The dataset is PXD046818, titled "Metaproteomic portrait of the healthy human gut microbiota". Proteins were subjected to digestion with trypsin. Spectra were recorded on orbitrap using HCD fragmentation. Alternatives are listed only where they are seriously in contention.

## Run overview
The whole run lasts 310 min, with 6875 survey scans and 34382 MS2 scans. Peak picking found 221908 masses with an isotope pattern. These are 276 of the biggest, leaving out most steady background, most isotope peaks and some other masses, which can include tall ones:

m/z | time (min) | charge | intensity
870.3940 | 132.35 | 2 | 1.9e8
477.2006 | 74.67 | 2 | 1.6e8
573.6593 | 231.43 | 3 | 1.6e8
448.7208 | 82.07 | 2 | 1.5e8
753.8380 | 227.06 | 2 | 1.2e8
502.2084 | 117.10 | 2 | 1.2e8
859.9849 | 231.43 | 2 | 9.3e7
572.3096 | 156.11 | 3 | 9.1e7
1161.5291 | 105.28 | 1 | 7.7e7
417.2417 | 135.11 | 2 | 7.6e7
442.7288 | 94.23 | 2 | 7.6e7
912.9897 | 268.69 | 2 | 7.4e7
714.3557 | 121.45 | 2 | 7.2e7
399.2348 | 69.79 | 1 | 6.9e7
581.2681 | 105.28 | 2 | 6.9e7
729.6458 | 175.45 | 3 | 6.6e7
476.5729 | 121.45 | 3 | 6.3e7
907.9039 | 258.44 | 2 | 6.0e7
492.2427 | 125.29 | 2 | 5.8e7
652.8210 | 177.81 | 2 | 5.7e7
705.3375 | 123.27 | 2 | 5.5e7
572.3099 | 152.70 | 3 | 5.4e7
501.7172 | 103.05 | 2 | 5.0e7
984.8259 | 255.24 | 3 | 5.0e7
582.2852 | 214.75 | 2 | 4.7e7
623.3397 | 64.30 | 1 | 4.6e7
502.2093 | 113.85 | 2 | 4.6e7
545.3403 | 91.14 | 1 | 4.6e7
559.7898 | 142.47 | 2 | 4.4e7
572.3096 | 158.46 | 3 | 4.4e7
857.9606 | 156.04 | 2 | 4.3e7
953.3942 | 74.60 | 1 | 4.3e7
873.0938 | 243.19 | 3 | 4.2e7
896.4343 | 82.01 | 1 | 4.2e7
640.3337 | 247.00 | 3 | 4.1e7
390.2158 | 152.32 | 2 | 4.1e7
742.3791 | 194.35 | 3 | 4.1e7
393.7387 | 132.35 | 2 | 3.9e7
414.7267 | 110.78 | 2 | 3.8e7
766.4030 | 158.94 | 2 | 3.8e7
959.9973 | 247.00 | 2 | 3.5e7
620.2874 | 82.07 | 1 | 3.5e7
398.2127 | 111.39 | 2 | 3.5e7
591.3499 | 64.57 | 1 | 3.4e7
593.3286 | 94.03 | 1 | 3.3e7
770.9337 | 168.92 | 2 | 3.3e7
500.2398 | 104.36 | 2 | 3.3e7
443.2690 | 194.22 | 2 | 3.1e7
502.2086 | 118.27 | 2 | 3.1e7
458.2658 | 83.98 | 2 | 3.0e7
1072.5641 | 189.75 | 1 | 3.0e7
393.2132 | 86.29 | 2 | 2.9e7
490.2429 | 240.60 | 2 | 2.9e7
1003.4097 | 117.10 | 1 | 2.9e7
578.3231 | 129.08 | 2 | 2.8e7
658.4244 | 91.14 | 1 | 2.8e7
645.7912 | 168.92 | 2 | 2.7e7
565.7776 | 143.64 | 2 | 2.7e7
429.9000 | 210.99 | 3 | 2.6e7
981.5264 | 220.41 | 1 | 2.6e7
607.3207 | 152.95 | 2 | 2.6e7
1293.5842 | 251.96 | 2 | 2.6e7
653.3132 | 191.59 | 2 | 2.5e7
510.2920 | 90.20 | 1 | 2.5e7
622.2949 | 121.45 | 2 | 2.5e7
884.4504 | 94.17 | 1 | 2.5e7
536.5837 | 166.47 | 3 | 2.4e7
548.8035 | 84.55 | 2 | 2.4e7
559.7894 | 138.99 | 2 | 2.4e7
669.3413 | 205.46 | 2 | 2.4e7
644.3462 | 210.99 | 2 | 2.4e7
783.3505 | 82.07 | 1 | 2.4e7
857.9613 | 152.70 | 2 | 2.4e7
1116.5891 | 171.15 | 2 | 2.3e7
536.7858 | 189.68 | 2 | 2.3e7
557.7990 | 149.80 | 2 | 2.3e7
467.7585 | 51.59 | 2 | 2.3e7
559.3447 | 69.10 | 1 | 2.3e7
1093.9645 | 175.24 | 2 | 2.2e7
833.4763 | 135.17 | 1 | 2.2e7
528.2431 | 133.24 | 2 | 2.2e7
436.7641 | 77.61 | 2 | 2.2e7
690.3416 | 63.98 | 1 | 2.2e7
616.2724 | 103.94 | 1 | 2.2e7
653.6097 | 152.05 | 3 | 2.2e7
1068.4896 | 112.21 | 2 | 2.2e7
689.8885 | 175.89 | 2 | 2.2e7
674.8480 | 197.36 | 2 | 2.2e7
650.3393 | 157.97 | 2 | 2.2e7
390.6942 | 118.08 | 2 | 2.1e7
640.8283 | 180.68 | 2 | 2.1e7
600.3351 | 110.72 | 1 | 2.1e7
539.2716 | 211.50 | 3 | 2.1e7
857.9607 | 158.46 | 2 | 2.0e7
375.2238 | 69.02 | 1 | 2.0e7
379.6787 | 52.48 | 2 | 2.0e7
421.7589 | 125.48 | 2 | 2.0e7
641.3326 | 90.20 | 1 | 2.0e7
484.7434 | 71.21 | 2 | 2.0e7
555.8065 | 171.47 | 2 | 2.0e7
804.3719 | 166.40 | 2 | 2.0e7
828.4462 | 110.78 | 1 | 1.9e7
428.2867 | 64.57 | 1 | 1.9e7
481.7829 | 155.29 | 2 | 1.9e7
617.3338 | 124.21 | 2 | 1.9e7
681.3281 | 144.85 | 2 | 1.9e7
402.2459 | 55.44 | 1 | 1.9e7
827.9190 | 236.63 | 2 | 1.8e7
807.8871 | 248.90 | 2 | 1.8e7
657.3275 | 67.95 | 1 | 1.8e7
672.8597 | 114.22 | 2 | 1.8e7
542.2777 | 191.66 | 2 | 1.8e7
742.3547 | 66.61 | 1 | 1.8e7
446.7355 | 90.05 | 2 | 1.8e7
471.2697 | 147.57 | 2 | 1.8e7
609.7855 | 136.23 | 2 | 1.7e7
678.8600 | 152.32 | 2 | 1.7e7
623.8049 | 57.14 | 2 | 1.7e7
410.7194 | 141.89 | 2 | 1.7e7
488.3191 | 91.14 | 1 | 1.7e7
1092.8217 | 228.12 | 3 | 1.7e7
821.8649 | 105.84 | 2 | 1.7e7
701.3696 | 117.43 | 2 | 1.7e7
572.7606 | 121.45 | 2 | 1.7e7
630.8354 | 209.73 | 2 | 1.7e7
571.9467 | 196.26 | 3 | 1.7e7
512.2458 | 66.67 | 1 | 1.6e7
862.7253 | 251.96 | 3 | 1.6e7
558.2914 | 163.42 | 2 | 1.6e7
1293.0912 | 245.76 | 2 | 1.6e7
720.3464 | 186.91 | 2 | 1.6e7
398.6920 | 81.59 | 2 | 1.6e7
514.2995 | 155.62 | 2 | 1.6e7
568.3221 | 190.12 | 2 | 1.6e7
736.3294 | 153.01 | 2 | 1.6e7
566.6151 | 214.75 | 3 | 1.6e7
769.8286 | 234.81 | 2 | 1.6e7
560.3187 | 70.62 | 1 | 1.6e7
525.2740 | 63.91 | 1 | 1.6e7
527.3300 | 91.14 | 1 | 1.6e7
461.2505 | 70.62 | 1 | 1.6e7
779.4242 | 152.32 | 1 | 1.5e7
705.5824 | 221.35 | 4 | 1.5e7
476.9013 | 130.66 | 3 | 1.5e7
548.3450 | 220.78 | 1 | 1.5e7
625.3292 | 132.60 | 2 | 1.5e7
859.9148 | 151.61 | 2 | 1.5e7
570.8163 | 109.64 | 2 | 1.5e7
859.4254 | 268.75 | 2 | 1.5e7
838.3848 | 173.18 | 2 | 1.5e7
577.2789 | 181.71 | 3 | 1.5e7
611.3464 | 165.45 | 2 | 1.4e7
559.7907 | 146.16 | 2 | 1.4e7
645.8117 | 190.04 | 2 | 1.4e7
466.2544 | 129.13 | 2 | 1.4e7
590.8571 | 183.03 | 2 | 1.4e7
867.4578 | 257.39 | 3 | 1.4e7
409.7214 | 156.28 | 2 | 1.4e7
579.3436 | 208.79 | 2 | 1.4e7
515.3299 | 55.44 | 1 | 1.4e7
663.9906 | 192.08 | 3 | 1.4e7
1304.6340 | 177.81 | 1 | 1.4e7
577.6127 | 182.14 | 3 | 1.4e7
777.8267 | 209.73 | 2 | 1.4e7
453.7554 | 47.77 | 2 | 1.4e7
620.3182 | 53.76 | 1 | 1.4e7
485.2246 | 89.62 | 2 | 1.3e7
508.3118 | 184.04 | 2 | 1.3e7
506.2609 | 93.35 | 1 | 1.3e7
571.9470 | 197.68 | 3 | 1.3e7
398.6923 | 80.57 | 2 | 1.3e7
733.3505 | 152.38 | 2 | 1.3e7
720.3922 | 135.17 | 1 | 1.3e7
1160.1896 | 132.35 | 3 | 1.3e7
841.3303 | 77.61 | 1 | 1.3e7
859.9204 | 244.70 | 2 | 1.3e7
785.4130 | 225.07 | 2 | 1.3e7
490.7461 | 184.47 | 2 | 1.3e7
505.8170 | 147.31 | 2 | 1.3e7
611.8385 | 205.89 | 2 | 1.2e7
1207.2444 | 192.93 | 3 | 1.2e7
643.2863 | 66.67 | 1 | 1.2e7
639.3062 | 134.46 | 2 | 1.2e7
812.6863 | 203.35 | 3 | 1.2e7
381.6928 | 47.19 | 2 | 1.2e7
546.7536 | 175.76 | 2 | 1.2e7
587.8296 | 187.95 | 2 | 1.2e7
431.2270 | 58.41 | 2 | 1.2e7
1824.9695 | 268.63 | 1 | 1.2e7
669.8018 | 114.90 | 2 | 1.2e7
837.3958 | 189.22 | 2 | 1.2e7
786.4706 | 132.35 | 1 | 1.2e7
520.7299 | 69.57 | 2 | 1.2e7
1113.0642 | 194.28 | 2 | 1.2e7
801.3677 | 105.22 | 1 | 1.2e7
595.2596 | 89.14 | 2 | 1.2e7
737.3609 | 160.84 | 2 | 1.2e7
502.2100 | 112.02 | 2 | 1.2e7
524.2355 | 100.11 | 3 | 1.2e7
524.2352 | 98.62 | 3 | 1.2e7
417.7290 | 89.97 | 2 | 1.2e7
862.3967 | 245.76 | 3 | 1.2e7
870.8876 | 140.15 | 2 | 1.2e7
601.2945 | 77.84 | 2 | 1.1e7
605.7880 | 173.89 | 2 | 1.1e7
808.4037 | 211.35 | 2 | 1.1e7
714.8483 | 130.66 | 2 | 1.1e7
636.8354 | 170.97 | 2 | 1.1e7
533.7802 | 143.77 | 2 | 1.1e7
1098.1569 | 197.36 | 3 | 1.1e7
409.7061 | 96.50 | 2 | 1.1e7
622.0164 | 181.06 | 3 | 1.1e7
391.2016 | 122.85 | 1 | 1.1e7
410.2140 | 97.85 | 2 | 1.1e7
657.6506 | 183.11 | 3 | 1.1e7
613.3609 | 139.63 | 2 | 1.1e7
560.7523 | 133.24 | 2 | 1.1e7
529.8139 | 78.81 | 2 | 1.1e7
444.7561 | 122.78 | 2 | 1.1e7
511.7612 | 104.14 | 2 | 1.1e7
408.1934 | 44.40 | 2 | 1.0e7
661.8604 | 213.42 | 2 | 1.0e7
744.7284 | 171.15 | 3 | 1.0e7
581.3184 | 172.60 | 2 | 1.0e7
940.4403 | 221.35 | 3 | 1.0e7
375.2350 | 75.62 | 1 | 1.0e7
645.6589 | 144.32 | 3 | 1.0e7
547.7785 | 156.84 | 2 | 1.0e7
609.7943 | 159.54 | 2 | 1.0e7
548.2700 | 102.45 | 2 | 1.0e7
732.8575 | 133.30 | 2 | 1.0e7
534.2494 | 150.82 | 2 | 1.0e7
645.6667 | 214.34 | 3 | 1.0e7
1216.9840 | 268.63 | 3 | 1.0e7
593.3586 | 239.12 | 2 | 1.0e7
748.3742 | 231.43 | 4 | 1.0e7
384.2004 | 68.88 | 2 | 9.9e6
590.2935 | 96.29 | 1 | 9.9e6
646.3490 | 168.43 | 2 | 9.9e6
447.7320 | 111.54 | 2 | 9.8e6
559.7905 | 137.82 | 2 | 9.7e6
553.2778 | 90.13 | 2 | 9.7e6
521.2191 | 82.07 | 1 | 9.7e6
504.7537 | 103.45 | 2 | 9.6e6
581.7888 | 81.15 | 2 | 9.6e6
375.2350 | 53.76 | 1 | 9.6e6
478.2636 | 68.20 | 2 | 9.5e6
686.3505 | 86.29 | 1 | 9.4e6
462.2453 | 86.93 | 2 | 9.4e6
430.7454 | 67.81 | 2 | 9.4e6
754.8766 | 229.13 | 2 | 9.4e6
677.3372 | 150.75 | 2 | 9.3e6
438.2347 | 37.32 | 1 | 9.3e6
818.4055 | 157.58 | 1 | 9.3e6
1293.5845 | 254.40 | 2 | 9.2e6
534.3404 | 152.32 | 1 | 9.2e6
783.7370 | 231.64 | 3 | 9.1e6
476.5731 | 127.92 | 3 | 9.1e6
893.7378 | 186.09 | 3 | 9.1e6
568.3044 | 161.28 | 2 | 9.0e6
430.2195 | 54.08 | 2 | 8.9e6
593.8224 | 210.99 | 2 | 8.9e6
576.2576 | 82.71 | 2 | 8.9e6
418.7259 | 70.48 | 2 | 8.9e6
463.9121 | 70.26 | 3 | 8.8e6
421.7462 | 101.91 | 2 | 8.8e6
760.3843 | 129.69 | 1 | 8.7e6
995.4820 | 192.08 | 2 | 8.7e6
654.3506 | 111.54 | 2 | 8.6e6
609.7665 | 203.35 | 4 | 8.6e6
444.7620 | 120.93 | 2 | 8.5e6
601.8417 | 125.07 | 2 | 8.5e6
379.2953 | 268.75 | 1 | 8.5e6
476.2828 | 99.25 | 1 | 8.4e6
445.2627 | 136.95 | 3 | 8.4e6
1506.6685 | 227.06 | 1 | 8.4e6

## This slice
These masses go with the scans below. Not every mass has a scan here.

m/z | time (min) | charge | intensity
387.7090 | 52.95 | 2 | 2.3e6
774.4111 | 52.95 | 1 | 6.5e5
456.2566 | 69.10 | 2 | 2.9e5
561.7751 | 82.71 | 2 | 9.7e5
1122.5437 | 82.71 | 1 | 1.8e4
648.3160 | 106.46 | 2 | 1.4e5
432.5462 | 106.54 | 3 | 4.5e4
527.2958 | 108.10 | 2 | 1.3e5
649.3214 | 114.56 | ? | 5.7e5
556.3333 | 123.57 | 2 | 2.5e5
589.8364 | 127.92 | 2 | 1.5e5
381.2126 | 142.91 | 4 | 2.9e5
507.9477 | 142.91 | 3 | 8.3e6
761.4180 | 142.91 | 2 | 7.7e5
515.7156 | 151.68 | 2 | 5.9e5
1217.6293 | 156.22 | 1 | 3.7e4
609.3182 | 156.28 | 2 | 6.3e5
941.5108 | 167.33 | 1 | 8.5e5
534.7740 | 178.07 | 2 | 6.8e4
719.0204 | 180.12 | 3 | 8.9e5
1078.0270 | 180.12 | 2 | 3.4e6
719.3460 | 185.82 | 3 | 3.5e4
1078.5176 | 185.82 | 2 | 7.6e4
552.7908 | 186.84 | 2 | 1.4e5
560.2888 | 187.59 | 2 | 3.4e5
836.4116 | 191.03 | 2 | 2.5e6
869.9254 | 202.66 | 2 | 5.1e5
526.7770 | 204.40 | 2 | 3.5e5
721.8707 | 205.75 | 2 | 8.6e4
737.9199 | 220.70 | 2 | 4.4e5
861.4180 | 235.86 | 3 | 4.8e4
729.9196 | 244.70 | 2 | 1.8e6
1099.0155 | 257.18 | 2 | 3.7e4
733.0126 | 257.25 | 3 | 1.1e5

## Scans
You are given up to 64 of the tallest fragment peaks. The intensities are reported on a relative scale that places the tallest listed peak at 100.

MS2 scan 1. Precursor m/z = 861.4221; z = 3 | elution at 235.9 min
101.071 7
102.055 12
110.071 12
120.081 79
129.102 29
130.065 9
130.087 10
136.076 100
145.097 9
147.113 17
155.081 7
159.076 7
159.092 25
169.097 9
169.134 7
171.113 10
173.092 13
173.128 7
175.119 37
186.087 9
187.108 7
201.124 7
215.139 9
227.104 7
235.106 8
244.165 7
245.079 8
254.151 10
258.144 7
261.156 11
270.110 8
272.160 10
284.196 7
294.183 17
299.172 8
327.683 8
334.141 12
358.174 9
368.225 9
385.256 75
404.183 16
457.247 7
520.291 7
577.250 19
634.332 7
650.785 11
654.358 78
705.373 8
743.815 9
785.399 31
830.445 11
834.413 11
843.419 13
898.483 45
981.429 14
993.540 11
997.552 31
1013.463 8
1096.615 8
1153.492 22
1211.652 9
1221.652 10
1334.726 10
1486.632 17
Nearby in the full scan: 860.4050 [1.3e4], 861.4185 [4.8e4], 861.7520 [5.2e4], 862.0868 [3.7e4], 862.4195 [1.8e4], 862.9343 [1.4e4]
Interpreted peaks: 102.055 immonium E, 110.071 immonium H, 120.081 immonium F, 145.097 a2, 155.081 b2-H2O, 173.092 b2, 175.119 y1, 186.087 int NA, 270.110 int PGD, 299.172 int INA, 327.683 y6++, 334.141 int DFA, 385.256 y3, 520.291 b5, 577.250 b11++, 634.332 b6, 650.785 b12++, 654.358 y6, 705.373 b7, 743.815 b14++, 785.399 y7, 834.413 b8, 898.483 y8, 997.552 y9, 1096.615 y10, 1153.492 b11, 1211.652 y11, 1486.632 b14
Proposed sequence: ATPHINAEM[Oxidation]GDFADVVLMPGDPLR [high]

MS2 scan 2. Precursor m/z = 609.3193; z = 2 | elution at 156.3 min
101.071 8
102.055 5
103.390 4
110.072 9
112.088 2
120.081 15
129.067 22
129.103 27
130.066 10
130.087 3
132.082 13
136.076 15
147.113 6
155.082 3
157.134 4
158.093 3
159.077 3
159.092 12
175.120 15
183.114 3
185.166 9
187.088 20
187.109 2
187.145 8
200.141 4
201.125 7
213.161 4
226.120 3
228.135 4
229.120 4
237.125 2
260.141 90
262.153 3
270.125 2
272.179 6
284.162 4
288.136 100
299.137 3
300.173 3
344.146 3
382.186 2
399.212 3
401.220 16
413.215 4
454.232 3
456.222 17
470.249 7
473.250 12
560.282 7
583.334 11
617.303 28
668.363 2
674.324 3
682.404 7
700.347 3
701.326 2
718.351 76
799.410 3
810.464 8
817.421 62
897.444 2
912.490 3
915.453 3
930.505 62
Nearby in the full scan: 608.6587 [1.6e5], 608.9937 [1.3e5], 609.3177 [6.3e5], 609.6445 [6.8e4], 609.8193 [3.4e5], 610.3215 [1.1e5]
Interpreted peaks: 112.088 immonium R-NH3, 155.082 int PG, 158.093 y1-NH3, 159.077 int TG, 159.092 immonium W, 175.120 y1, 183.114 int VT-H2O, 185.166 int LV-CO, 201.125 int VT, 213.161 int LV, 260.141 a2, 262.153 y2, 270.125 b2-H2O, 272.179 int WL-CO, 288.136 b2, 299.137 int GSPG, 300.173 int WL, 401.220 b3, 456.222 y5-NH3, 473.250 y5, 560.282 y6, 617.303 y7, 700.347 y8-H2O, 701.326 y8-NH3, 718.351 y8, 799.410 y9-H2O, 817.421 y9, 912.490 y10-H2O, 930.505 y10
Proposed sequence: TWLVTGSPGGSR [high]

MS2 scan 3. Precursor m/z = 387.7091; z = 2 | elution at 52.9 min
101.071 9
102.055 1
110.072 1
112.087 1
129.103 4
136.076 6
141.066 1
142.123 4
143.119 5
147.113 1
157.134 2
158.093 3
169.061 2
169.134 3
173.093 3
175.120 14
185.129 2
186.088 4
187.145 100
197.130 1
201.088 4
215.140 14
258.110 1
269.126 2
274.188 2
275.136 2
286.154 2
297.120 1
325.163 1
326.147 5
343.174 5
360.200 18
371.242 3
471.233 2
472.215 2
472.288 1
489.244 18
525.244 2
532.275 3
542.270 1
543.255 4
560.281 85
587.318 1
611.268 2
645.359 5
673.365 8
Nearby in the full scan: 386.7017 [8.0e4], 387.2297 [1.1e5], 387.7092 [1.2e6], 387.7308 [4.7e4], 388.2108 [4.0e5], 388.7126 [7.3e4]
Interpreted peaks: 101.071 immonium Q, 102.055 immonium E, 112.087 immonium R-NH3, 157.134 int LA-CO, 158.093 y1-NH3, 173.093 int AE-CO, 175.120 y1, 185.129 int LA, 186.088 int GQ, 187.145 a2, 197.130 b2-H2O, 201.088 int AE, 215.140 b2, 258.110 int AEG, 286.154 y2-NH3, 343.174 y3-NH3, 360.200 y3, 471.233 y4-H2O, 472.215 y4-NH3, 489.244 y4, 542.270 y5-H2O, 543.255 y5-NH3, 560.281 y5, 673.365 y6
Proposed sequence: TLAEGQR [high]

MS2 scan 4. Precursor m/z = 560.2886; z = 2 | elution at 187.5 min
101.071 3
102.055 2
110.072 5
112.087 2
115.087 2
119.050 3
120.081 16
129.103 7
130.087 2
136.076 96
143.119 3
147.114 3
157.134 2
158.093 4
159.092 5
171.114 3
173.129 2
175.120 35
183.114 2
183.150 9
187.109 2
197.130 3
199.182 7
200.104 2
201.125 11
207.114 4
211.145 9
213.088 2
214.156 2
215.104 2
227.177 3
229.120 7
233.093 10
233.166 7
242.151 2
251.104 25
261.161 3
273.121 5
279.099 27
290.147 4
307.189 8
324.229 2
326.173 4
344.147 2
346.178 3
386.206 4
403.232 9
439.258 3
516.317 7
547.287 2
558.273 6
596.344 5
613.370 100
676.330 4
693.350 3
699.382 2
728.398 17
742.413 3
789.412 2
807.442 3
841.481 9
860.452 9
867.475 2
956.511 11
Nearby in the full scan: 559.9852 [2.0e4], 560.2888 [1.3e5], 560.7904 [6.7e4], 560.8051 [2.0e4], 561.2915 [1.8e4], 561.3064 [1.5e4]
Interpreted peaks: 112.087 immonium R-NH3, 136.076 immonium Y, 158.093 y1-NH3, 175.120 y1, 183.150 int PI-CO, 199.182 int II-CO, 201.125 int DI-CO, 211.145 int PI, 213.088 int DP, 227.177 int II, 229.120 int DI, 251.104 a2, 273.121 y2-NH3, 279.099 b2, 290.147 y2, 307.189 y5++, 324.229 int PII, 326.173 int IDP, 344.147 int DID, 386.206 y3-NH3, 403.232 y3, 439.258 int IDPI, 516.317 y4, 596.344 y5-NH3, 613.370 y5, 728.398 y6, 841.481 y7, 956.511 y8
Proposed sequence: YDIDPIIDR [high]

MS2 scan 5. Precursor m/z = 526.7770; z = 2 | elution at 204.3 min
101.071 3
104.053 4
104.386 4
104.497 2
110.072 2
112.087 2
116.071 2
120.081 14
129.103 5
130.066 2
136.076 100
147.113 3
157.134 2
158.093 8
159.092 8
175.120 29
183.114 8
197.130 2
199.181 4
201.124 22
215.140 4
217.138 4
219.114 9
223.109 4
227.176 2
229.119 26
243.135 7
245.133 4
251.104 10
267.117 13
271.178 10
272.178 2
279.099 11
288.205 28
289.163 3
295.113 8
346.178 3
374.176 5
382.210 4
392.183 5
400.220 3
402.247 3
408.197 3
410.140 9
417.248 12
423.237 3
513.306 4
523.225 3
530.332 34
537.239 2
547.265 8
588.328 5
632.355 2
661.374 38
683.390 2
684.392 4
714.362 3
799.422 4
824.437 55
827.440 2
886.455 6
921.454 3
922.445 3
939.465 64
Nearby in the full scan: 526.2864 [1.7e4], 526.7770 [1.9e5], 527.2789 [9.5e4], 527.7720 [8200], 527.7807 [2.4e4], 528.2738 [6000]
Interpreted peaks: 104.053 immonium M, 112.087 immonium R-NH3, 136.076 immonium Y, 158.093 y1-NH3, 175.120 y1, 201.124 a2, 215.140 int LE-CO, 217.138 int ML-CO, 229.119 b2, 243.135 int LE, 245.133 int ML, 251.104 int DY-CO, 267.117 int YM-CO, 271.178 y2-NH3, 279.099 int DY, 288.205 y2, 295.113 int YM, 374.176 b3-H2O, 392.183 b3, 400.220 y3-NH3, 408.197 int YML, 410.140 int DYM, 417.248 y3, 513.306 y4-NH3, 523.225 b4, 530.332 y4, 537.239 int YMLE, 661.374 y5, 824.437 y6, 921.454 y7-H2O, 922.445 y7-NH3, 939.465 y7
Proposed sequence: IDYMLELR [high]

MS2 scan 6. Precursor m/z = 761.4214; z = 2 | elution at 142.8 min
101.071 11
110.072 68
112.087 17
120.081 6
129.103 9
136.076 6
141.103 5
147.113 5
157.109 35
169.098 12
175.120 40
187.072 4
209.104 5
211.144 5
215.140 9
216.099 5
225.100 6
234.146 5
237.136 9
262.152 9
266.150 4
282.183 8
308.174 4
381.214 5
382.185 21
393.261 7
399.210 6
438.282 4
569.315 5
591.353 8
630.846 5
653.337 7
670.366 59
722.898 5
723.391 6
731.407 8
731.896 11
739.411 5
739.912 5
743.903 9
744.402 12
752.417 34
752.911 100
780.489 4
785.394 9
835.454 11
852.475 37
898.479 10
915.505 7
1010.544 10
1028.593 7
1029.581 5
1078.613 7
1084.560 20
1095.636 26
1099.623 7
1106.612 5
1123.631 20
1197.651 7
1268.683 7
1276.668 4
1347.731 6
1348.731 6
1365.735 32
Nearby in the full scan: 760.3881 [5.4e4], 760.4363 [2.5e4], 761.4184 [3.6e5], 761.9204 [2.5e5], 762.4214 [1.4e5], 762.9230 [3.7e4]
Interpreted peaks: 110.072 immonium H, 112.087 immonium R-NH3, 141.103 int PA-CO, 157.109 y1-H2O, 169.098 int PA, 175.120 y1, 225.100 int HS, 237.136 b2-NH3, 262.152 y2, 282.183 int PAI, 308.174 b3-NH3, 382.185 y3-NH3, 399.210 y3, 438.282 b4, 569.315 y5, 630.846 b11++, 653.337 y6-NH3, 670.366 y6, 752.417 p-H2O++, 752.911 p-NH3++, 785.394 y7, 835.454 b7-NH3, 852.475 b7, 898.479 y8, 1010.544 b9, 1084.560 y9, 1095.636 a10, 1106.612 b10-NH3, 1123.631 b10, 1197.651 y10, 1268.683 y11, 1347.731 b12, 1348.731 b12 M+1, 1365.735 y12
Proposed sequence: RPAIWIDTGIHSR [high]

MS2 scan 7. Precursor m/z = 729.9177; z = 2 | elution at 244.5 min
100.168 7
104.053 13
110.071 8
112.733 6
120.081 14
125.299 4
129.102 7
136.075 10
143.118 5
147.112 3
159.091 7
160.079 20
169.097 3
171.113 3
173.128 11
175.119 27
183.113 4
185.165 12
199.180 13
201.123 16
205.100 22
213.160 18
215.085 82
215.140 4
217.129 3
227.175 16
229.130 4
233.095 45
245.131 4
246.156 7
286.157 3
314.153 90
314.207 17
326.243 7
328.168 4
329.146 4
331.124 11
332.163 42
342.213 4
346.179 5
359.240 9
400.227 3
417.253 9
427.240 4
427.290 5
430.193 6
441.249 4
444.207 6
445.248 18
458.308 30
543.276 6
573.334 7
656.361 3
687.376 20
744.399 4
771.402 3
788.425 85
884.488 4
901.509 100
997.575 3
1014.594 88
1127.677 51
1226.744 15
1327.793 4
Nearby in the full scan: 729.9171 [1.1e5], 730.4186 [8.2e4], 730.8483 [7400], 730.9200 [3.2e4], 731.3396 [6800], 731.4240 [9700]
Interpreted peaks: 104.053 immonium M, 173.128 int TV-CO, 175.119 y1, 183.113 int TV-H2O, 185.165 int VL-CO, 199.180 int LL-CO, 201.123 int TV, 205.100 a2, 213.160 int VL, 215.085 b2-H2O, 215.140 int IT, 227.175 int LL, 229.130 y2-NH3, 233.095 b2, 246.156 y2, 314.153 b3-H2O, 314.207 int TVL, 326.243 int VLL, 329.146 int NDV, 331.124 int TND, 332.163 b3, 342.213 y3-NH3, 359.240 y3, 417.253 a4, 427.240 b4-H2O, 427.290 int TVLL, 430.193 int TNDV, 444.207 int ITND, 445.248 b4, 458.308 y4, 573.334 y5, 687.376 y6, 771.402 y7-NH3, 788.425 y7, 884.488 y8-NH3, 901.509 y8, 997.575 y9-NH3, 1014.594 y9, 1127.677 y10, 1226.744 y11, 1327.793 y12
Proposed sequence: MTVLLITNDVLAR [high]

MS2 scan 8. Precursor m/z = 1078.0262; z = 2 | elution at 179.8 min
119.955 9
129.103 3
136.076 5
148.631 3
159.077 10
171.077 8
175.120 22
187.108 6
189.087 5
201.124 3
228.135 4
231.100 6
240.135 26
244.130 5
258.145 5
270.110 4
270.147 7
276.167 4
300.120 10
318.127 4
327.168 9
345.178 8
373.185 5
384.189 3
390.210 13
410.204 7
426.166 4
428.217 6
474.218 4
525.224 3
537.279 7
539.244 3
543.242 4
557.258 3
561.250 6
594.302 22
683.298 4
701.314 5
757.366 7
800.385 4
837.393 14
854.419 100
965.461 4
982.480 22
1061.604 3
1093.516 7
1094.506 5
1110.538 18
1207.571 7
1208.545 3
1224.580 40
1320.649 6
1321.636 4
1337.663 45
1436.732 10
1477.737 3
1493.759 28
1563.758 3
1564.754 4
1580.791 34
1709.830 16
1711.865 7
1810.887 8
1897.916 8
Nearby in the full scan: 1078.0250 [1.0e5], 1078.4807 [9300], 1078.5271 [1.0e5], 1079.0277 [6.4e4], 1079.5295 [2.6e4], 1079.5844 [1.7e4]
Interpreted peaks: 136.076 immonium Y, 159.077 b2, 171.077 int ST-H2O, 175.120 y1, 187.108 int VS, 189.087 int ST, 201.124 int TV, 228.135 int LN, 231.100 int TE, 240.135 b3-H2O, 244.130 int SGV, 258.145 b3, 276.167 y2, 327.168 b4-H2O, 345.178 b4, 373.185 y3-NH3, 390.210 y3, 428.217 b5-H2O, 537.279 y4, 557.258 b6-H2O, 594.302 y5, 701.314 b8-H2O, 757.366 y6, 800.385 b9-H2O, 837.393 y7-NH3, 854.419 y7, 982.480 y8, 1093.516 y9-NH3, 1110.538 y9, 1224.580 y10, 1320.649 y11-NH3, 1337.663 y11, 1436.732 y12, 1493.759 y13, 1563.758 y14-NH3, 1564.754 y14-NH3 M+1, 1580.791 y14, 1709.830 y15, 1810.887 y16, 1897.916 y17
Proposed sequence: GTVSTESGVLNQQPYGFNTR [high]

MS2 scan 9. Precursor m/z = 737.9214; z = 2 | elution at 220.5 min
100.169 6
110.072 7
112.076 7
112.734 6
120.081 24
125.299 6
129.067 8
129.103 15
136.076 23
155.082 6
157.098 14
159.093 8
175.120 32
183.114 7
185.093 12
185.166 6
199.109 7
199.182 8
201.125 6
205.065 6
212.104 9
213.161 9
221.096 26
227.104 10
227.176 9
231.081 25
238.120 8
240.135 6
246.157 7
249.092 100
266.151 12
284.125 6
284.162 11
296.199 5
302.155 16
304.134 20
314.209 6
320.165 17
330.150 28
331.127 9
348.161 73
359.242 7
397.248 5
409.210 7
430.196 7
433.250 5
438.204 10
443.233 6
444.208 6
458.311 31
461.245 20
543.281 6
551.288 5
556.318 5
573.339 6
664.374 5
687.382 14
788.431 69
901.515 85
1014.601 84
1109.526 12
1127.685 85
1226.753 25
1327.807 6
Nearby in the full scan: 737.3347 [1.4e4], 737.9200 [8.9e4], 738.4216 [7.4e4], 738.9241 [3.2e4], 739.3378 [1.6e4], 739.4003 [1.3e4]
Compared with scan 7, this peptide measures about 16.01 Da heavier. Recurring here: scan 7's y5, y6, y7, y8, y9, y10, y11 and y12. Shifted by that mass: scan 7's b3 to 348.161, b4 to 461.245.
Interpreted peaks: 175.120 y1, 183.114 int TV-H2O, 185.093 b2-CH4SO, 185.166 int VL-CO, 199.182 int LL-CO, 201.125 int TV, 213.161 int VL, 221.096 a2, 227.176 int LL, 231.081 b2-H2O, 246.157 y2, 249.092 b2, 284.162 b3-CH4SO, 296.199 int TVL-H2O, 314.209 int TVL, 320.165 a3, 330.150 b3-H2O, 331.127 int TND, 348.161 b3, 359.242 y3, 397.248 b4-CH4SO, 430.196 int TNDV, 433.250 a4, 443.233 b4-H2O, 444.208 int ITND, 458.311 y4, 461.245 b4, 556.318 b5-H2O, 573.339 y5, 687.382 y6, 788.431 y7, 901.515 y8, 1014.601 y9, 1127.685 y10, 1226.753 y11, 1327.807 y12
Proposed sequence: M[Oxidation]TVLLITNDVLAR [high]

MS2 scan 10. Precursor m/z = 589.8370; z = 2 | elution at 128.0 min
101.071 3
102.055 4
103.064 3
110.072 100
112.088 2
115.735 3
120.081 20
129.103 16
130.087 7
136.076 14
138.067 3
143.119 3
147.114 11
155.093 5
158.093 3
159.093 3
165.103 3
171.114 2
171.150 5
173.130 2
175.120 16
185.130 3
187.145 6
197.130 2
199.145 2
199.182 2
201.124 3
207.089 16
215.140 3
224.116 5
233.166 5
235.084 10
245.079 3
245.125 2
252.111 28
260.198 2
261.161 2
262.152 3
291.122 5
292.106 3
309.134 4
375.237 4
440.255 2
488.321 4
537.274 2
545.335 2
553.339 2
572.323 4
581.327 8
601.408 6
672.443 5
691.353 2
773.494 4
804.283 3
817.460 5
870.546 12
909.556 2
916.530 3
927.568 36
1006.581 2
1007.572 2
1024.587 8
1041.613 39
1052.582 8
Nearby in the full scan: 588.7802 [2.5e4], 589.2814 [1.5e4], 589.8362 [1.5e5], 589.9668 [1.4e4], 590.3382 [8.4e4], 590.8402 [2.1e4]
Interpreted peaks: 110.072 immonium H, 112.088 immonium R-NH3, 158.093 y1-NH3, 173.130 int LS-CO, 175.120 y1, 185.130 int AL, 201.124 int LS, 224.116 a2, 235.084 b2-NH3, 245.125 y2-NH3, 252.111 b2, 262.152 y2, 291.122 b3-H2O, 292.106 b3-NH3, 309.134 b3, 375.237 y3, 488.321 y4, 581.327 p-NH3++, 601.408 y5, 672.443 y6, 691.353 b7, 773.494 y7, 870.546 y8, 909.556 y9-H2O, 927.568 y9, 1024.587 y10-NH3, 1041.613 y10
Proposed sequence: HNGPTALILSR [high]

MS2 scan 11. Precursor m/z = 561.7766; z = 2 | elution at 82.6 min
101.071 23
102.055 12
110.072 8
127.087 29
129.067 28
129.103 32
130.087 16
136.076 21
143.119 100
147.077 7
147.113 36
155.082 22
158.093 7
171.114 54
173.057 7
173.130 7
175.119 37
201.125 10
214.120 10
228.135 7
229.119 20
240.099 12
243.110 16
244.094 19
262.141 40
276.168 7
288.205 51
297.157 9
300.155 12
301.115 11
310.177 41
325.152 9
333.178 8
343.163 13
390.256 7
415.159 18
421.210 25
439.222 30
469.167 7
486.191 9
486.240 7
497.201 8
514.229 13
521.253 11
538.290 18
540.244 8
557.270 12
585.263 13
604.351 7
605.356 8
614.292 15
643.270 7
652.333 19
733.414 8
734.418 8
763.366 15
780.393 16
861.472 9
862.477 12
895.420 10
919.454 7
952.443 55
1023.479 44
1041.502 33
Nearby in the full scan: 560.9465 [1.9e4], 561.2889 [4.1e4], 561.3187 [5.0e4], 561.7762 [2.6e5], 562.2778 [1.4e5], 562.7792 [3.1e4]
Interpreted peaks: 101.071 immonium Q, 102.055 immonium E, 129.067 int AG, 129.103 y1-H2O, 130.087 y1-NH3, 136.076 immonium Y, 143.119 a2, 147.113 y1, 171.114 b2, 173.057 int GD, 201.125 int VE-CO, 214.120 int NV, 228.135 b3, 229.119 int VE, 243.110 int QN, 244.094 int DQ, 301.115 int GDQ, 310.177 y2, 325.152 b4-H2O, 343.163 b4, 415.159 int GDQN, 421.210 y3-H2O, 439.222 y3, 538.290 y4, 557.270 a6, 585.263 b6, 652.333 y5, 763.366 y6-NH3, 780.393 y6, 895.420 y7, 952.443 y8, 1023.479 y9
Proposed sequence: VAGDQNVEYK [high]

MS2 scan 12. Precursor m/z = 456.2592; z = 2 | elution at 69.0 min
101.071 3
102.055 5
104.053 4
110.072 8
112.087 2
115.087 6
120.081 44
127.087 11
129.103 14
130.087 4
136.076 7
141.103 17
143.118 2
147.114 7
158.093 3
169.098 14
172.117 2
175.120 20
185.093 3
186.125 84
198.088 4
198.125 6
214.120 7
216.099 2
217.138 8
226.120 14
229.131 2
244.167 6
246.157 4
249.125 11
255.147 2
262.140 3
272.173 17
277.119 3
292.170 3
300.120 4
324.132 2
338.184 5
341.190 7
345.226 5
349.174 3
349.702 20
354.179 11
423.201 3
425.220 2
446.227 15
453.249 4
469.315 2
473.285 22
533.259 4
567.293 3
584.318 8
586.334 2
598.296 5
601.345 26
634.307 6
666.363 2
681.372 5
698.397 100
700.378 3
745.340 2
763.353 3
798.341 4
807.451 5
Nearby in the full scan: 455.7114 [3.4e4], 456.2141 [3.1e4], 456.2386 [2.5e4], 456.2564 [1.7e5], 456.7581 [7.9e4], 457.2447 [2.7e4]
Interpreted peaks: 101.071 immonium Q, 112.087 immonium R-NH3, 158.093 y1-NH3, 175.120 y1, 186.125 a2, 198.125 int PQ-CO, 214.120 b2, 226.120 int PQ, 229.131 y2-NH3, 246.157 y2, 341.190 y6-NH3++, 345.226 y3, 349.702 y6++, 354.179 int PQQ, 453.249 int VPQQ, 473.285 y4, 567.293 b5, 584.318 y5-NH3, 601.345 y5, 666.363 b6, 681.372 y6-NH3, 698.397 y6
Proposed sequence: NVPQQVAR [high]

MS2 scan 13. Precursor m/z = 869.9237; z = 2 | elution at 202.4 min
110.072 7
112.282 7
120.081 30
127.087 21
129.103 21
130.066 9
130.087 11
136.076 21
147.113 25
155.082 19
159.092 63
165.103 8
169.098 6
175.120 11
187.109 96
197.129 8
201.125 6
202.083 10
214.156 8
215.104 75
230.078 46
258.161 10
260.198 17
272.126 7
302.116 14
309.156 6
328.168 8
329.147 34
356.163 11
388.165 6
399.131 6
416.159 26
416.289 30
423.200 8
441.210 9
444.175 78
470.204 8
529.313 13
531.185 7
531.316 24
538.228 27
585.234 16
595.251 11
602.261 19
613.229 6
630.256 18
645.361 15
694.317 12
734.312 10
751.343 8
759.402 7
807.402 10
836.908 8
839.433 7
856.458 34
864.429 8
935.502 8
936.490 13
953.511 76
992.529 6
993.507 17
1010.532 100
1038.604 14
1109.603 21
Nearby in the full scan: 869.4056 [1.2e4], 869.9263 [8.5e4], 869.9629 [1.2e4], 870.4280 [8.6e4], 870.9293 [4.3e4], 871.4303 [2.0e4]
Interpreted peaks: 127.087 int GP-CO, 129.103 y1-H2O, 130.087 y1-NH3, 147.113 y1, 155.082 int GP, 159.092 immonium W, 187.109 a2, 202.083 int ND-CO, 215.104 b2, 230.078 int ND, 260.198 y2, 272.126 int N[Deamidated]GV, 302.116 int DW, 309.156 int PPN, 329.147 b3, 416.159 int NDW, 416.289 y4, 423.200 int PPNN, 444.175 b4, 531.316 y5, 538.228 int PPNNN[Deamidated], 595.251 int PPNNN[Deamidated]G, 602.261 a5, 613.229 b5-NH3, 630.256 b5, 645.361 y6, 759.402 y7, 839.433 y8-NH3, 856.458 y8, 936.490 y9-NH3, 953.511 y9, 993.507 y10-NH3, 1010.532 y10, 1109.603 y11
Proposed sequence: DVNDWVGPPNNN[Deamidated]GVIK [high]

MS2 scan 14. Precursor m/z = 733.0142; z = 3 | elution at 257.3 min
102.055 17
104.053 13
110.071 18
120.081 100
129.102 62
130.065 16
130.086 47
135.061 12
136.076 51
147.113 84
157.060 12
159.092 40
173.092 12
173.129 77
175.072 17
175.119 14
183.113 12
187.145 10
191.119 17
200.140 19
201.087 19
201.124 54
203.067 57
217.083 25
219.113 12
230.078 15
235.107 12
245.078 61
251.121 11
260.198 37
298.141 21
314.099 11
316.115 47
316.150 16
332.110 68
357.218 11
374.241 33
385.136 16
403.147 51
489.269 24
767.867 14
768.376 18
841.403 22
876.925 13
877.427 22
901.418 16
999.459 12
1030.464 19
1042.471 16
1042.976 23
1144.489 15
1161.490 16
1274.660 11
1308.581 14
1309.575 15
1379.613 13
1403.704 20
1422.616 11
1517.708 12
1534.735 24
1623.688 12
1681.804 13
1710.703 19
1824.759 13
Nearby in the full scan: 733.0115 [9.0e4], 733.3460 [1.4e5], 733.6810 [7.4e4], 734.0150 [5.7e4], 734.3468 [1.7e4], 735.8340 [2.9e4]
Interpreted peaks: 102.055 immonium E, 104.053 immonium M, 120.081 immonium F, 129.102 y1-H2O, 130.086 y1-NH3, 147.113 y1, 159.092 immonium W, 173.092 int EA-CO, 173.129 a2, 175.072 int SD-CO, 183.113 b2-H2O, 191.119 int AF-CO, 201.087 int EA, 201.124 b2, 203.067 int SD, 217.083 int DE-CO, 219.113 int AF, 230.078 int DN, 245.078 int DE, 260.198 y2, 298.141 b3-H2O, 314.099 int SDE-H2O, 316.115 int DEA, 316.150 b3, 332.110 int SDE, 357.218 y3-NH3, 374.241 y3, 403.147 int SDEA, 489.269 y4, 767.867 y12++, 768.376 y12++ M+1, 841.403 y13++, 876.925 y14++, 877.427 y14++ M+1, 1042.471 y17++, 1042.976 y17++ M+1, 1274.660 y10, 1403.704 y11, 1517.708 y12-NH3, 1534.735 y12, 1681.804 y13
Proposed sequence: ISDEAFMENTRDWLDNLK [high]

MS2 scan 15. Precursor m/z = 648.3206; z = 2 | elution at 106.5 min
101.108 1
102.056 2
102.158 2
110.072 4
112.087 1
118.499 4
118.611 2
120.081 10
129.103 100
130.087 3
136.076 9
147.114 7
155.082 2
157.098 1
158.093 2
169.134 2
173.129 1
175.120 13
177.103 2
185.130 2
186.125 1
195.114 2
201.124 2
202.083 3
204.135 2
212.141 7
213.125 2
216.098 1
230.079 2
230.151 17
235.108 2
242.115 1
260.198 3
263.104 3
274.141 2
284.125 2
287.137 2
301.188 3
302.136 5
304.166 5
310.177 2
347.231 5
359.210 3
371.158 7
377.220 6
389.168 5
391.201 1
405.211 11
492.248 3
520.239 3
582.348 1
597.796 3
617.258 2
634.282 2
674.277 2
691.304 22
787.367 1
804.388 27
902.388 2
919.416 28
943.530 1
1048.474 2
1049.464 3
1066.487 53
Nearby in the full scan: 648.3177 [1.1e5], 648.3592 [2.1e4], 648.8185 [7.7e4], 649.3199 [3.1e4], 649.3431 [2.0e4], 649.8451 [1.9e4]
Interpreted peaks: 101.108 immonium K, 102.056 immonium E, 112.087 immonium R-NH3, 120.081 immonium F, 158.093 y1-NH3, 175.120 y1, 212.141 b2-H2O, 213.125 b2-NH3, 230.151 b2, 287.137 y2-NH3, 304.166 y2, 405.211 y3, 520.239 y4, 597.796 y10++, 617.258 y5-NH3, 634.282 y5, 674.277 y6-NH3, 691.304 y6, 1048.474 y9-H2O, 1049.464 y9-NH3, 1066.487 y9
Proposed sequence: TKIDFGNDTER [fairly high]

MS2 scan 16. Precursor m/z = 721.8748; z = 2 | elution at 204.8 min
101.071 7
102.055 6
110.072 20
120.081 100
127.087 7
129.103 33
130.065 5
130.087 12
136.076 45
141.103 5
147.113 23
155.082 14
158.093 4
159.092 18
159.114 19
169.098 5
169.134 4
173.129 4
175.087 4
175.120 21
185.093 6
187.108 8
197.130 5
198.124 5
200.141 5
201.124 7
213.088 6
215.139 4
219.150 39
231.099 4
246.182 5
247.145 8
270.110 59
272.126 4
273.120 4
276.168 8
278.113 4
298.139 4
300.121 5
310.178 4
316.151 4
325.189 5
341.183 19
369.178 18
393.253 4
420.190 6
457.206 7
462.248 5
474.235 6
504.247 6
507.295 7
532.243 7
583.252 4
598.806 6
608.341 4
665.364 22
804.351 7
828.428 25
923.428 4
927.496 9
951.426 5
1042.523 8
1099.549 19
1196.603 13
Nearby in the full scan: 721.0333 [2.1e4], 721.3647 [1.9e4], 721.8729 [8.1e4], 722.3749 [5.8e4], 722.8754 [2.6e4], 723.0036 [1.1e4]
Interpreted peaks: 120.081 immonium F, 127.087 int PG-CO, 129.103 y1-H2O, 130.087 y1-NH3, 136.076 immonium Y, 147.113 y1, 155.082 int PG, 219.150 a2, 246.182 y2, 247.145 b2, 270.110 int PGD, 272.126 int GDV, 273.120 int GTN, 369.178 int PGDV, 393.253 y3, 420.190 int GTNF, 507.295 y4, 532.243 int PGDVY, 598.806 y11++, 608.341 y5, 665.364 y6, 828.428 y7, 927.496 y8, 1042.523 y9, 1099.549 y10, 1196.603 y11
Proposed sequence: VFPGDVYGTNFVK [high]

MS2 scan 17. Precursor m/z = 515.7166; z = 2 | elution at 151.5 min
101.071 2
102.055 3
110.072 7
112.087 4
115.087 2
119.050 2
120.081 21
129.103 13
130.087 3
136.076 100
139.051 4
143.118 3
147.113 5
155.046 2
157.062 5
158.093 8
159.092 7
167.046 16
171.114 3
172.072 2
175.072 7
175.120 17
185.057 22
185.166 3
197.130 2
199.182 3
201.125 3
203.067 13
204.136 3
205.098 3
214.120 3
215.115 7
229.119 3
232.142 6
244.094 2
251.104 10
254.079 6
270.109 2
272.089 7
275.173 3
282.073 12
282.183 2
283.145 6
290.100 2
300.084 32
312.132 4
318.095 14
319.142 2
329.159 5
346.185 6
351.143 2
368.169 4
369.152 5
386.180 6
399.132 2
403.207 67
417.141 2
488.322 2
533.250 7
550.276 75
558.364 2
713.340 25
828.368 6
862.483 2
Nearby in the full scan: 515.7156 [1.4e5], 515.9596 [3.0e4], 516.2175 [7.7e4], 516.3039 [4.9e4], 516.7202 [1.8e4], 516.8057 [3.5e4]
Interpreted peaks: 112.087 immonium R-NH3, 120.081 immonium F, 136.076 immonium Y, 158.093 y1-NH3, 172.072 int GN, 175.072 a2, 175.120 y1, 185.057 b2-H2O, 203.067 b2, 205.098 int FG, 215.115 y2-NH3, 232.142 y2, 290.100 a3, 300.084 b3-H2O, 318.095 b3, 319.142 int FGN, 329.159 y3-NH3, 346.185 y3, 386.180 y4-NH3, 403.207 y4, 533.250 y5-NH3, 550.276 y5, 713.340 y6, 828.368 y7
Proposed sequence: [Formyl]-SSDYFGNGR [medium]; alternatively SS[Formyl]DYFGNGR [very low]; alternatively S[Formyl]SDYFGNGR [very low]
Localization is not certain.

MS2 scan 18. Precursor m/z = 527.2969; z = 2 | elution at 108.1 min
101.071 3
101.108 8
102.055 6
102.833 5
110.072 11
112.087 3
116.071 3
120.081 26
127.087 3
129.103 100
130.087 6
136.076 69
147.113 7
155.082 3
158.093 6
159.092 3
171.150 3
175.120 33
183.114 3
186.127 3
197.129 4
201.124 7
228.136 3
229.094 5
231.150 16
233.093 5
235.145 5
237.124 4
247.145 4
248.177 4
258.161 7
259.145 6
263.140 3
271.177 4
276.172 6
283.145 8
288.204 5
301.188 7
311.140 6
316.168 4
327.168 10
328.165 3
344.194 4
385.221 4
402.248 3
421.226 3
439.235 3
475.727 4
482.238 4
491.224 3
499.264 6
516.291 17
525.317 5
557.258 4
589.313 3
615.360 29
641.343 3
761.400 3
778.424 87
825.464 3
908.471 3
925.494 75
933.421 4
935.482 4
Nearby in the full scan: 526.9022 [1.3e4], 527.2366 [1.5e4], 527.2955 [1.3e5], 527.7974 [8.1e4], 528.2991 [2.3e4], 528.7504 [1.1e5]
Interpreted peaks: 101.108 a1, 112.087 immonium R-NH3, 120.081 immonium F, 136.076 immonium Y, 158.093 y1-NH3, 175.120 y1, 228.136 int NL, 229.094 int NN, 235.145 int YV-CO, 248.177 a2, 258.161 b2-H2O, 259.145 b2-NH3, 263.140 int YV, 271.177 y2-NH3, 276.172 b2, 283.145 int FY-CO, 288.204 y2, 311.140 int FY, 328.165 int VNN, 385.221 y3-NH3, 402.248 y3, 421.226 b3-H2O, 439.235 b3, 491.224 int YVNN, 499.264 y4-NH3, 516.291 y4, 615.360 y5, 761.400 y6-NH3, 778.424 y6, 908.471 y7-NH3, 925.494 y7
Proposed sequence: KFYVNNLR [high]

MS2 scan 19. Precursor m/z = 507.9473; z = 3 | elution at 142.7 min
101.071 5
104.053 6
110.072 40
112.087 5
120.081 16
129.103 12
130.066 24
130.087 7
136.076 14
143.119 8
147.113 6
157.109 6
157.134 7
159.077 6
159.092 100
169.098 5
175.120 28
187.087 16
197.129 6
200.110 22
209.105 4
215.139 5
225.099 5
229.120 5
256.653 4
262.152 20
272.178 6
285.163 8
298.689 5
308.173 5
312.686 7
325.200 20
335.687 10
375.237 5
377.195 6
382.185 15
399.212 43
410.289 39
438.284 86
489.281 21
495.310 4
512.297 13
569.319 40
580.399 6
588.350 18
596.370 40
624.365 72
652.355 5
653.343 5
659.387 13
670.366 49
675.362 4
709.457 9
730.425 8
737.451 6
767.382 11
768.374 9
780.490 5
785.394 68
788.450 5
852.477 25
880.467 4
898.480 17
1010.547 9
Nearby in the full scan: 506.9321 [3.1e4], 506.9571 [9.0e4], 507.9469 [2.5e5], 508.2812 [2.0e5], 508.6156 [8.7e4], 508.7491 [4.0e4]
The same neutral mass as scan 6, in a different charge state and at about the same time. Recurring here: scan 6's b9, y1, y2, y3, y5, y6, y7 and y8.
Interpreted peaks: 110.072 immonium H, 112.087 immonium R-NH3, 157.109 y1-H2O, 159.077 int TG, 159.092 immonium W, 169.098 int PA, 175.120 y1, 200.110 y3++, 225.099 int HS, 229.120 int ID, 256.653 y4++, 262.152 y2, 285.163 y5++, 308.173 b3-NH3, 312.686 b5++, 325.200 b3, 335.687 y6++, 382.185 y3-NH3, 399.212 y3, 410.289 a4, 438.284 b4, 512.297 y4, 569.319 y5, 596.370 a5, 624.365 b5, 652.355 y6-H2O, 653.343 y6-NH3, 670.366 y6, 709.457 a6, 737.451 b6, 767.382 y7-H2O, 768.374 y7-NH3, 785.394 y7, 852.477 b7, 880.467 y8-H2O, 898.480 y8, 1010.547 b9
Proposed sequence: RPAIWIDTGIHSR [high]

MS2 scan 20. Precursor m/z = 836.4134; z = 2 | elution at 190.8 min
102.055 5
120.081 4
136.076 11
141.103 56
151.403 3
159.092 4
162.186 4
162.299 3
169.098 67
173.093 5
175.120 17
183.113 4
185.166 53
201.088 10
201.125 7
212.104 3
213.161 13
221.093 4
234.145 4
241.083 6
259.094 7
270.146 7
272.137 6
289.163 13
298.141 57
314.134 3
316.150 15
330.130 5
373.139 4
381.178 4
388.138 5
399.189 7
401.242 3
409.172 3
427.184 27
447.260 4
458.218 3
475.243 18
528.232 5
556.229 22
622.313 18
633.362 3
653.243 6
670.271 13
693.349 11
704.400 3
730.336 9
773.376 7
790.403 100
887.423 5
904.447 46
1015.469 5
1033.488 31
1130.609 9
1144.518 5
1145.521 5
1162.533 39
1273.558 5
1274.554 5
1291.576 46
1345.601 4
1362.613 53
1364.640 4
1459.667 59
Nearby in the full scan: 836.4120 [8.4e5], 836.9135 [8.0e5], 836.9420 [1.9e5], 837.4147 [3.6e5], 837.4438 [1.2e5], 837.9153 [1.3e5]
Interpreted peaks: 102.055 immonium E, 120.081 immonium F, 141.103 int PA-CO, 159.092 immonium W, 169.098 int PA, 173.093 int AE-CO, 175.120 y1, 185.166 a2, 201.088 int AE, 212.104 int NP, 213.161 b2, 241.083 int EE-H2O, 259.094 int EE, 272.137 y2-NH3, 289.163 y2, 298.141 int PAE, 330.130 int AEE, 373.139 int EEN, 388.138 int EEE, 427.184 int PAEE, 458.218 y3-NH3, 475.243 y3, 556.229 int PAEEE, 622.313 y4, 670.271 int PAEEEN, 693.349 y5, 730.336 y12++, 773.376 y6-NH3, 790.403 y6, 887.423 y7-NH3, 904.447 y7, 1033.488 y8, 1144.518 y9-H2O, 1145.521 y9-H2O M+1, 1162.533 y9, 1273.558 y10-H2O, 1274.554 y10-NH3, 1291.576 y10, 1362.613 y11, 1459.667 y12
Proposed sequence: VIPAEEENPAFWNR [high]

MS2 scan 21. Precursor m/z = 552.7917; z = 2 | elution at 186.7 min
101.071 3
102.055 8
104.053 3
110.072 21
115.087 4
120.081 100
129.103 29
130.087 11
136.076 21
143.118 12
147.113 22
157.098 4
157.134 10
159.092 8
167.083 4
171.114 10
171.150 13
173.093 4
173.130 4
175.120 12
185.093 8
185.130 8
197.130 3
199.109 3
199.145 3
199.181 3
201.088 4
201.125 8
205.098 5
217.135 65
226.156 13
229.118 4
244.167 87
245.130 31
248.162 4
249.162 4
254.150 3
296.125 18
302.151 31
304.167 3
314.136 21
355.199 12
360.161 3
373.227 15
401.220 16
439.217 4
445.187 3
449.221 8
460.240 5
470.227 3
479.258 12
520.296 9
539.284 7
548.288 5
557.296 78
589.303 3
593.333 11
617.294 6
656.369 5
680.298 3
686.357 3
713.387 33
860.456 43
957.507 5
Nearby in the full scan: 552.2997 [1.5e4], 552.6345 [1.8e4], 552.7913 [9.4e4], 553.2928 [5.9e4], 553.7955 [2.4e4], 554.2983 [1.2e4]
Interpreted peaks: 102.055 immonium E, 120.081 immonium F, 129.103 y1-H2O, 130.087 y1-NH3, 147.113 y1, 157.098 int GV, 167.083 int PS-H2O, 185.093 int PS, 197.130 int VP, 205.098 int FG, 217.135 a2, 226.156 y2-H2O, 244.167 y2, 245.130 b2, 254.150 int GVP, 296.125 int PSE-H2O, 302.151 int PFG, 304.167 int FGV, 314.136 int PSE, 355.199 y3-H2O, 401.220 int PFGV, 449.221 b4, 460.240 y4, 479.258 y9++, 520.296 a5, 539.284 y5-H2O, 548.288 b5, 557.296 y5, 656.369 y6, 713.387 y7, 860.456 y8, 957.507 y9
Proposed sequence: FPFGVPSEPK [high]

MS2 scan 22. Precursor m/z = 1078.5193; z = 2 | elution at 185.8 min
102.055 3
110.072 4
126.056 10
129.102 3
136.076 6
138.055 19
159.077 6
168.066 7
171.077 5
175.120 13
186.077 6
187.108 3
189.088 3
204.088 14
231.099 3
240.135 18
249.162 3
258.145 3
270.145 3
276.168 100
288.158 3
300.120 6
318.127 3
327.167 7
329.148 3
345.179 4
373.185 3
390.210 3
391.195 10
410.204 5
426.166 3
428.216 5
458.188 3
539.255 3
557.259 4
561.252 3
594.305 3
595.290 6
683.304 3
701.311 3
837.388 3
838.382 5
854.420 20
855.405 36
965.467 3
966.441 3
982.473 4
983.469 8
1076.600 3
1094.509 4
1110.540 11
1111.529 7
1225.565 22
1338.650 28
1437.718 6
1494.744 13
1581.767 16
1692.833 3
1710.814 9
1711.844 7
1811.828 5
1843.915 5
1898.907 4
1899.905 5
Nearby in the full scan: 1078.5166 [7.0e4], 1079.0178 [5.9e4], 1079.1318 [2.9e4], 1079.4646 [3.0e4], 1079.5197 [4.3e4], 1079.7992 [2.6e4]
Compared with scan 8, this peptide measures about 0.99 Da heavier. Recurring here: scan 8's b2, b3, b4, y1 and y2. Moved by the same mass: scan 8's y3 to 391.195, y5 to 595.290, y7 to 855.405, y8 to 983.469, y9 to 1111.529.
Interpreted peaks: 102.055 immonium E, 136.076 immonium Y, 159.077 b2, 171.077 int ST-H2O, 175.120 y1, 187.108 int VS, 189.088 int ST, 231.099 int TE, 240.135 b3-H2O, 258.145 b3, 270.145 int TVS-H2O, 276.168 y2, 288.158 int TVS, 327.167 b4-H2O, 345.179 b4, 373.185 y3-H2O, 391.195 y3, 428.216 b5-H2O, 557.259 b6-H2O, 595.290 y5, 701.311 b8-H2O, 837.388 y7-H2O, 838.382 y7-NH3, 855.405 y7, 966.441 y8-NH3, 983.469 y8, 1094.509 y9-NH3, 1111.529 y9, 1225.565 y10, 1338.650 y11, 1437.718 y12, 1494.744 y13, 1581.767 y14, 1710.814 y15, 1898.907 y17, 1899.905 y17 M+1
Proposed sequence: GTVSTESGVLNQQPYGFN[Deamidated]TR [high]

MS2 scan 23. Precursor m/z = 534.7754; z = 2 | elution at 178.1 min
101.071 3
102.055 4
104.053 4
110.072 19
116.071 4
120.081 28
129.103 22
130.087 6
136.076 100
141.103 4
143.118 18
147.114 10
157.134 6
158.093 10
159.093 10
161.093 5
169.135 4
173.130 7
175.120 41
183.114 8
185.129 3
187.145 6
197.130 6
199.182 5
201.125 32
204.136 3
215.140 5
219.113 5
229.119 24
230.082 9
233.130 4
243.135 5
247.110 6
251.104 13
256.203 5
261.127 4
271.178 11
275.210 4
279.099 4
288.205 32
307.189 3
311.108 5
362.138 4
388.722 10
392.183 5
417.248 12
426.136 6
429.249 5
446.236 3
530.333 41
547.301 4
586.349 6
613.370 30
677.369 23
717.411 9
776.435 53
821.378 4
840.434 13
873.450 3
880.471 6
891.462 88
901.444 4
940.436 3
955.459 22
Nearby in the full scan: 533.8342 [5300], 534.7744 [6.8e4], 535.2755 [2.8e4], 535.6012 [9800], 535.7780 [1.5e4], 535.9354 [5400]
Against scan 5, the neutral mass is about 16.00 Da heavier. The peaks in common include scan 5's b2, b3, y1, y2, y3 and y4. Moved by the same mass: that scan's y5 to 677.369, y6 to 840.434, y7 to 955.459.
Interpreted peaks: 102.055 immonium E, 104.053 immonium M, 136.076 immonium Y, 158.093 y1-NH3, 175.120 y1, 201.125 a2, 215.140 int LE-CO, 229.119 b2, 243.135 int LE, 251.104 int DY-CO, 261.127 int M[Oxidation]L, 271.178 y2-NH3, 279.099 int DY, 288.205 y2, 311.108 int YM[Oxidation], 392.183 b3, 417.248 y3, 426.136 int DYM[Oxidation], 530.333 y4, 613.370 y5-CH4SO, 677.369 y5, 776.435 y6-CH4SO, 840.434 y6, 891.462 y7-CH4SO, 955.459 y7
Proposed sequence: IDYM[Oxidation]LELR [high]

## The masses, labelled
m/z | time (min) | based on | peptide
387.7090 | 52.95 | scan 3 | TLAEGQR
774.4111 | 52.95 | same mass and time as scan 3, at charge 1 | TLAEGQR
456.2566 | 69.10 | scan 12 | NVPQQVAR
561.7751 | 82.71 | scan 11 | VAGDQNVEYK
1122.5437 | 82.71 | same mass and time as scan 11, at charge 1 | VAGDQNVEYK
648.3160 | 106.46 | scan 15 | TKIDFGNDTER
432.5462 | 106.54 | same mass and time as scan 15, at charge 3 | TKIDFGNDTER
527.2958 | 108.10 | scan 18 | KFYVNNLR
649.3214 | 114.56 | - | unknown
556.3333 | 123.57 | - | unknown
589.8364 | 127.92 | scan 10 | HNGPTALILSR
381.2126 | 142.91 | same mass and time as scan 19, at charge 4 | RPAIWIDTGIHSR
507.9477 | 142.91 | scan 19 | RPAIWIDTGIHSR
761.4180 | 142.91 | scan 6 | RPAIWIDTGIHSR
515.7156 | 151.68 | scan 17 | [Formyl]-SSDYFGNGR (site uncertain)
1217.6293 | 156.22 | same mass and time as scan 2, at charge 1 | TWLVTGSPGGSR
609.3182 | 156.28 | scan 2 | TWLVTGSPGGSR
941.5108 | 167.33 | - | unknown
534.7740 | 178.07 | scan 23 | IDYM[Oxidation]LELR
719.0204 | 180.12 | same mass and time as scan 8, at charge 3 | GTVSTESGVLNQQPYGFNTR
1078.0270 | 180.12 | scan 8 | GTVSTESGVLNQQPYGFNTR
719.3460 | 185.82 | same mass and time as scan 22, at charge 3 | GTVSTESGVLNQQPYGFN[Deamidated]TR
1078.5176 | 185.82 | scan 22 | GTVSTESGVLNQQPYGFN[Deamidated]TR
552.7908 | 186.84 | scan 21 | FPFGVPSEPK
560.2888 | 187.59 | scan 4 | YDIDPIIDR
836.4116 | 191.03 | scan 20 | VIPAEEENPAFWNR
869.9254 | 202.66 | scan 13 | DVNDWVGPPNNN[Deamidated]GVIK
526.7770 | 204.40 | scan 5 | IDYMLELR
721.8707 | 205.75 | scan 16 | VFPGDVYGTNFVK
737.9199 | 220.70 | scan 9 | M[Oxidation]TVLLITNDVLAR
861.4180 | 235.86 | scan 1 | ATPHINAEM[Oxidation]GDFADVVLMPGDPLR
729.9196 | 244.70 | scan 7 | MTVLLITNDVLAR
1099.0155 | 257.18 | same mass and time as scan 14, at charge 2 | ISDEAFMENTRDWLDNLK
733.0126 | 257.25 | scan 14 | ISDEAFMENTRDWLDNLK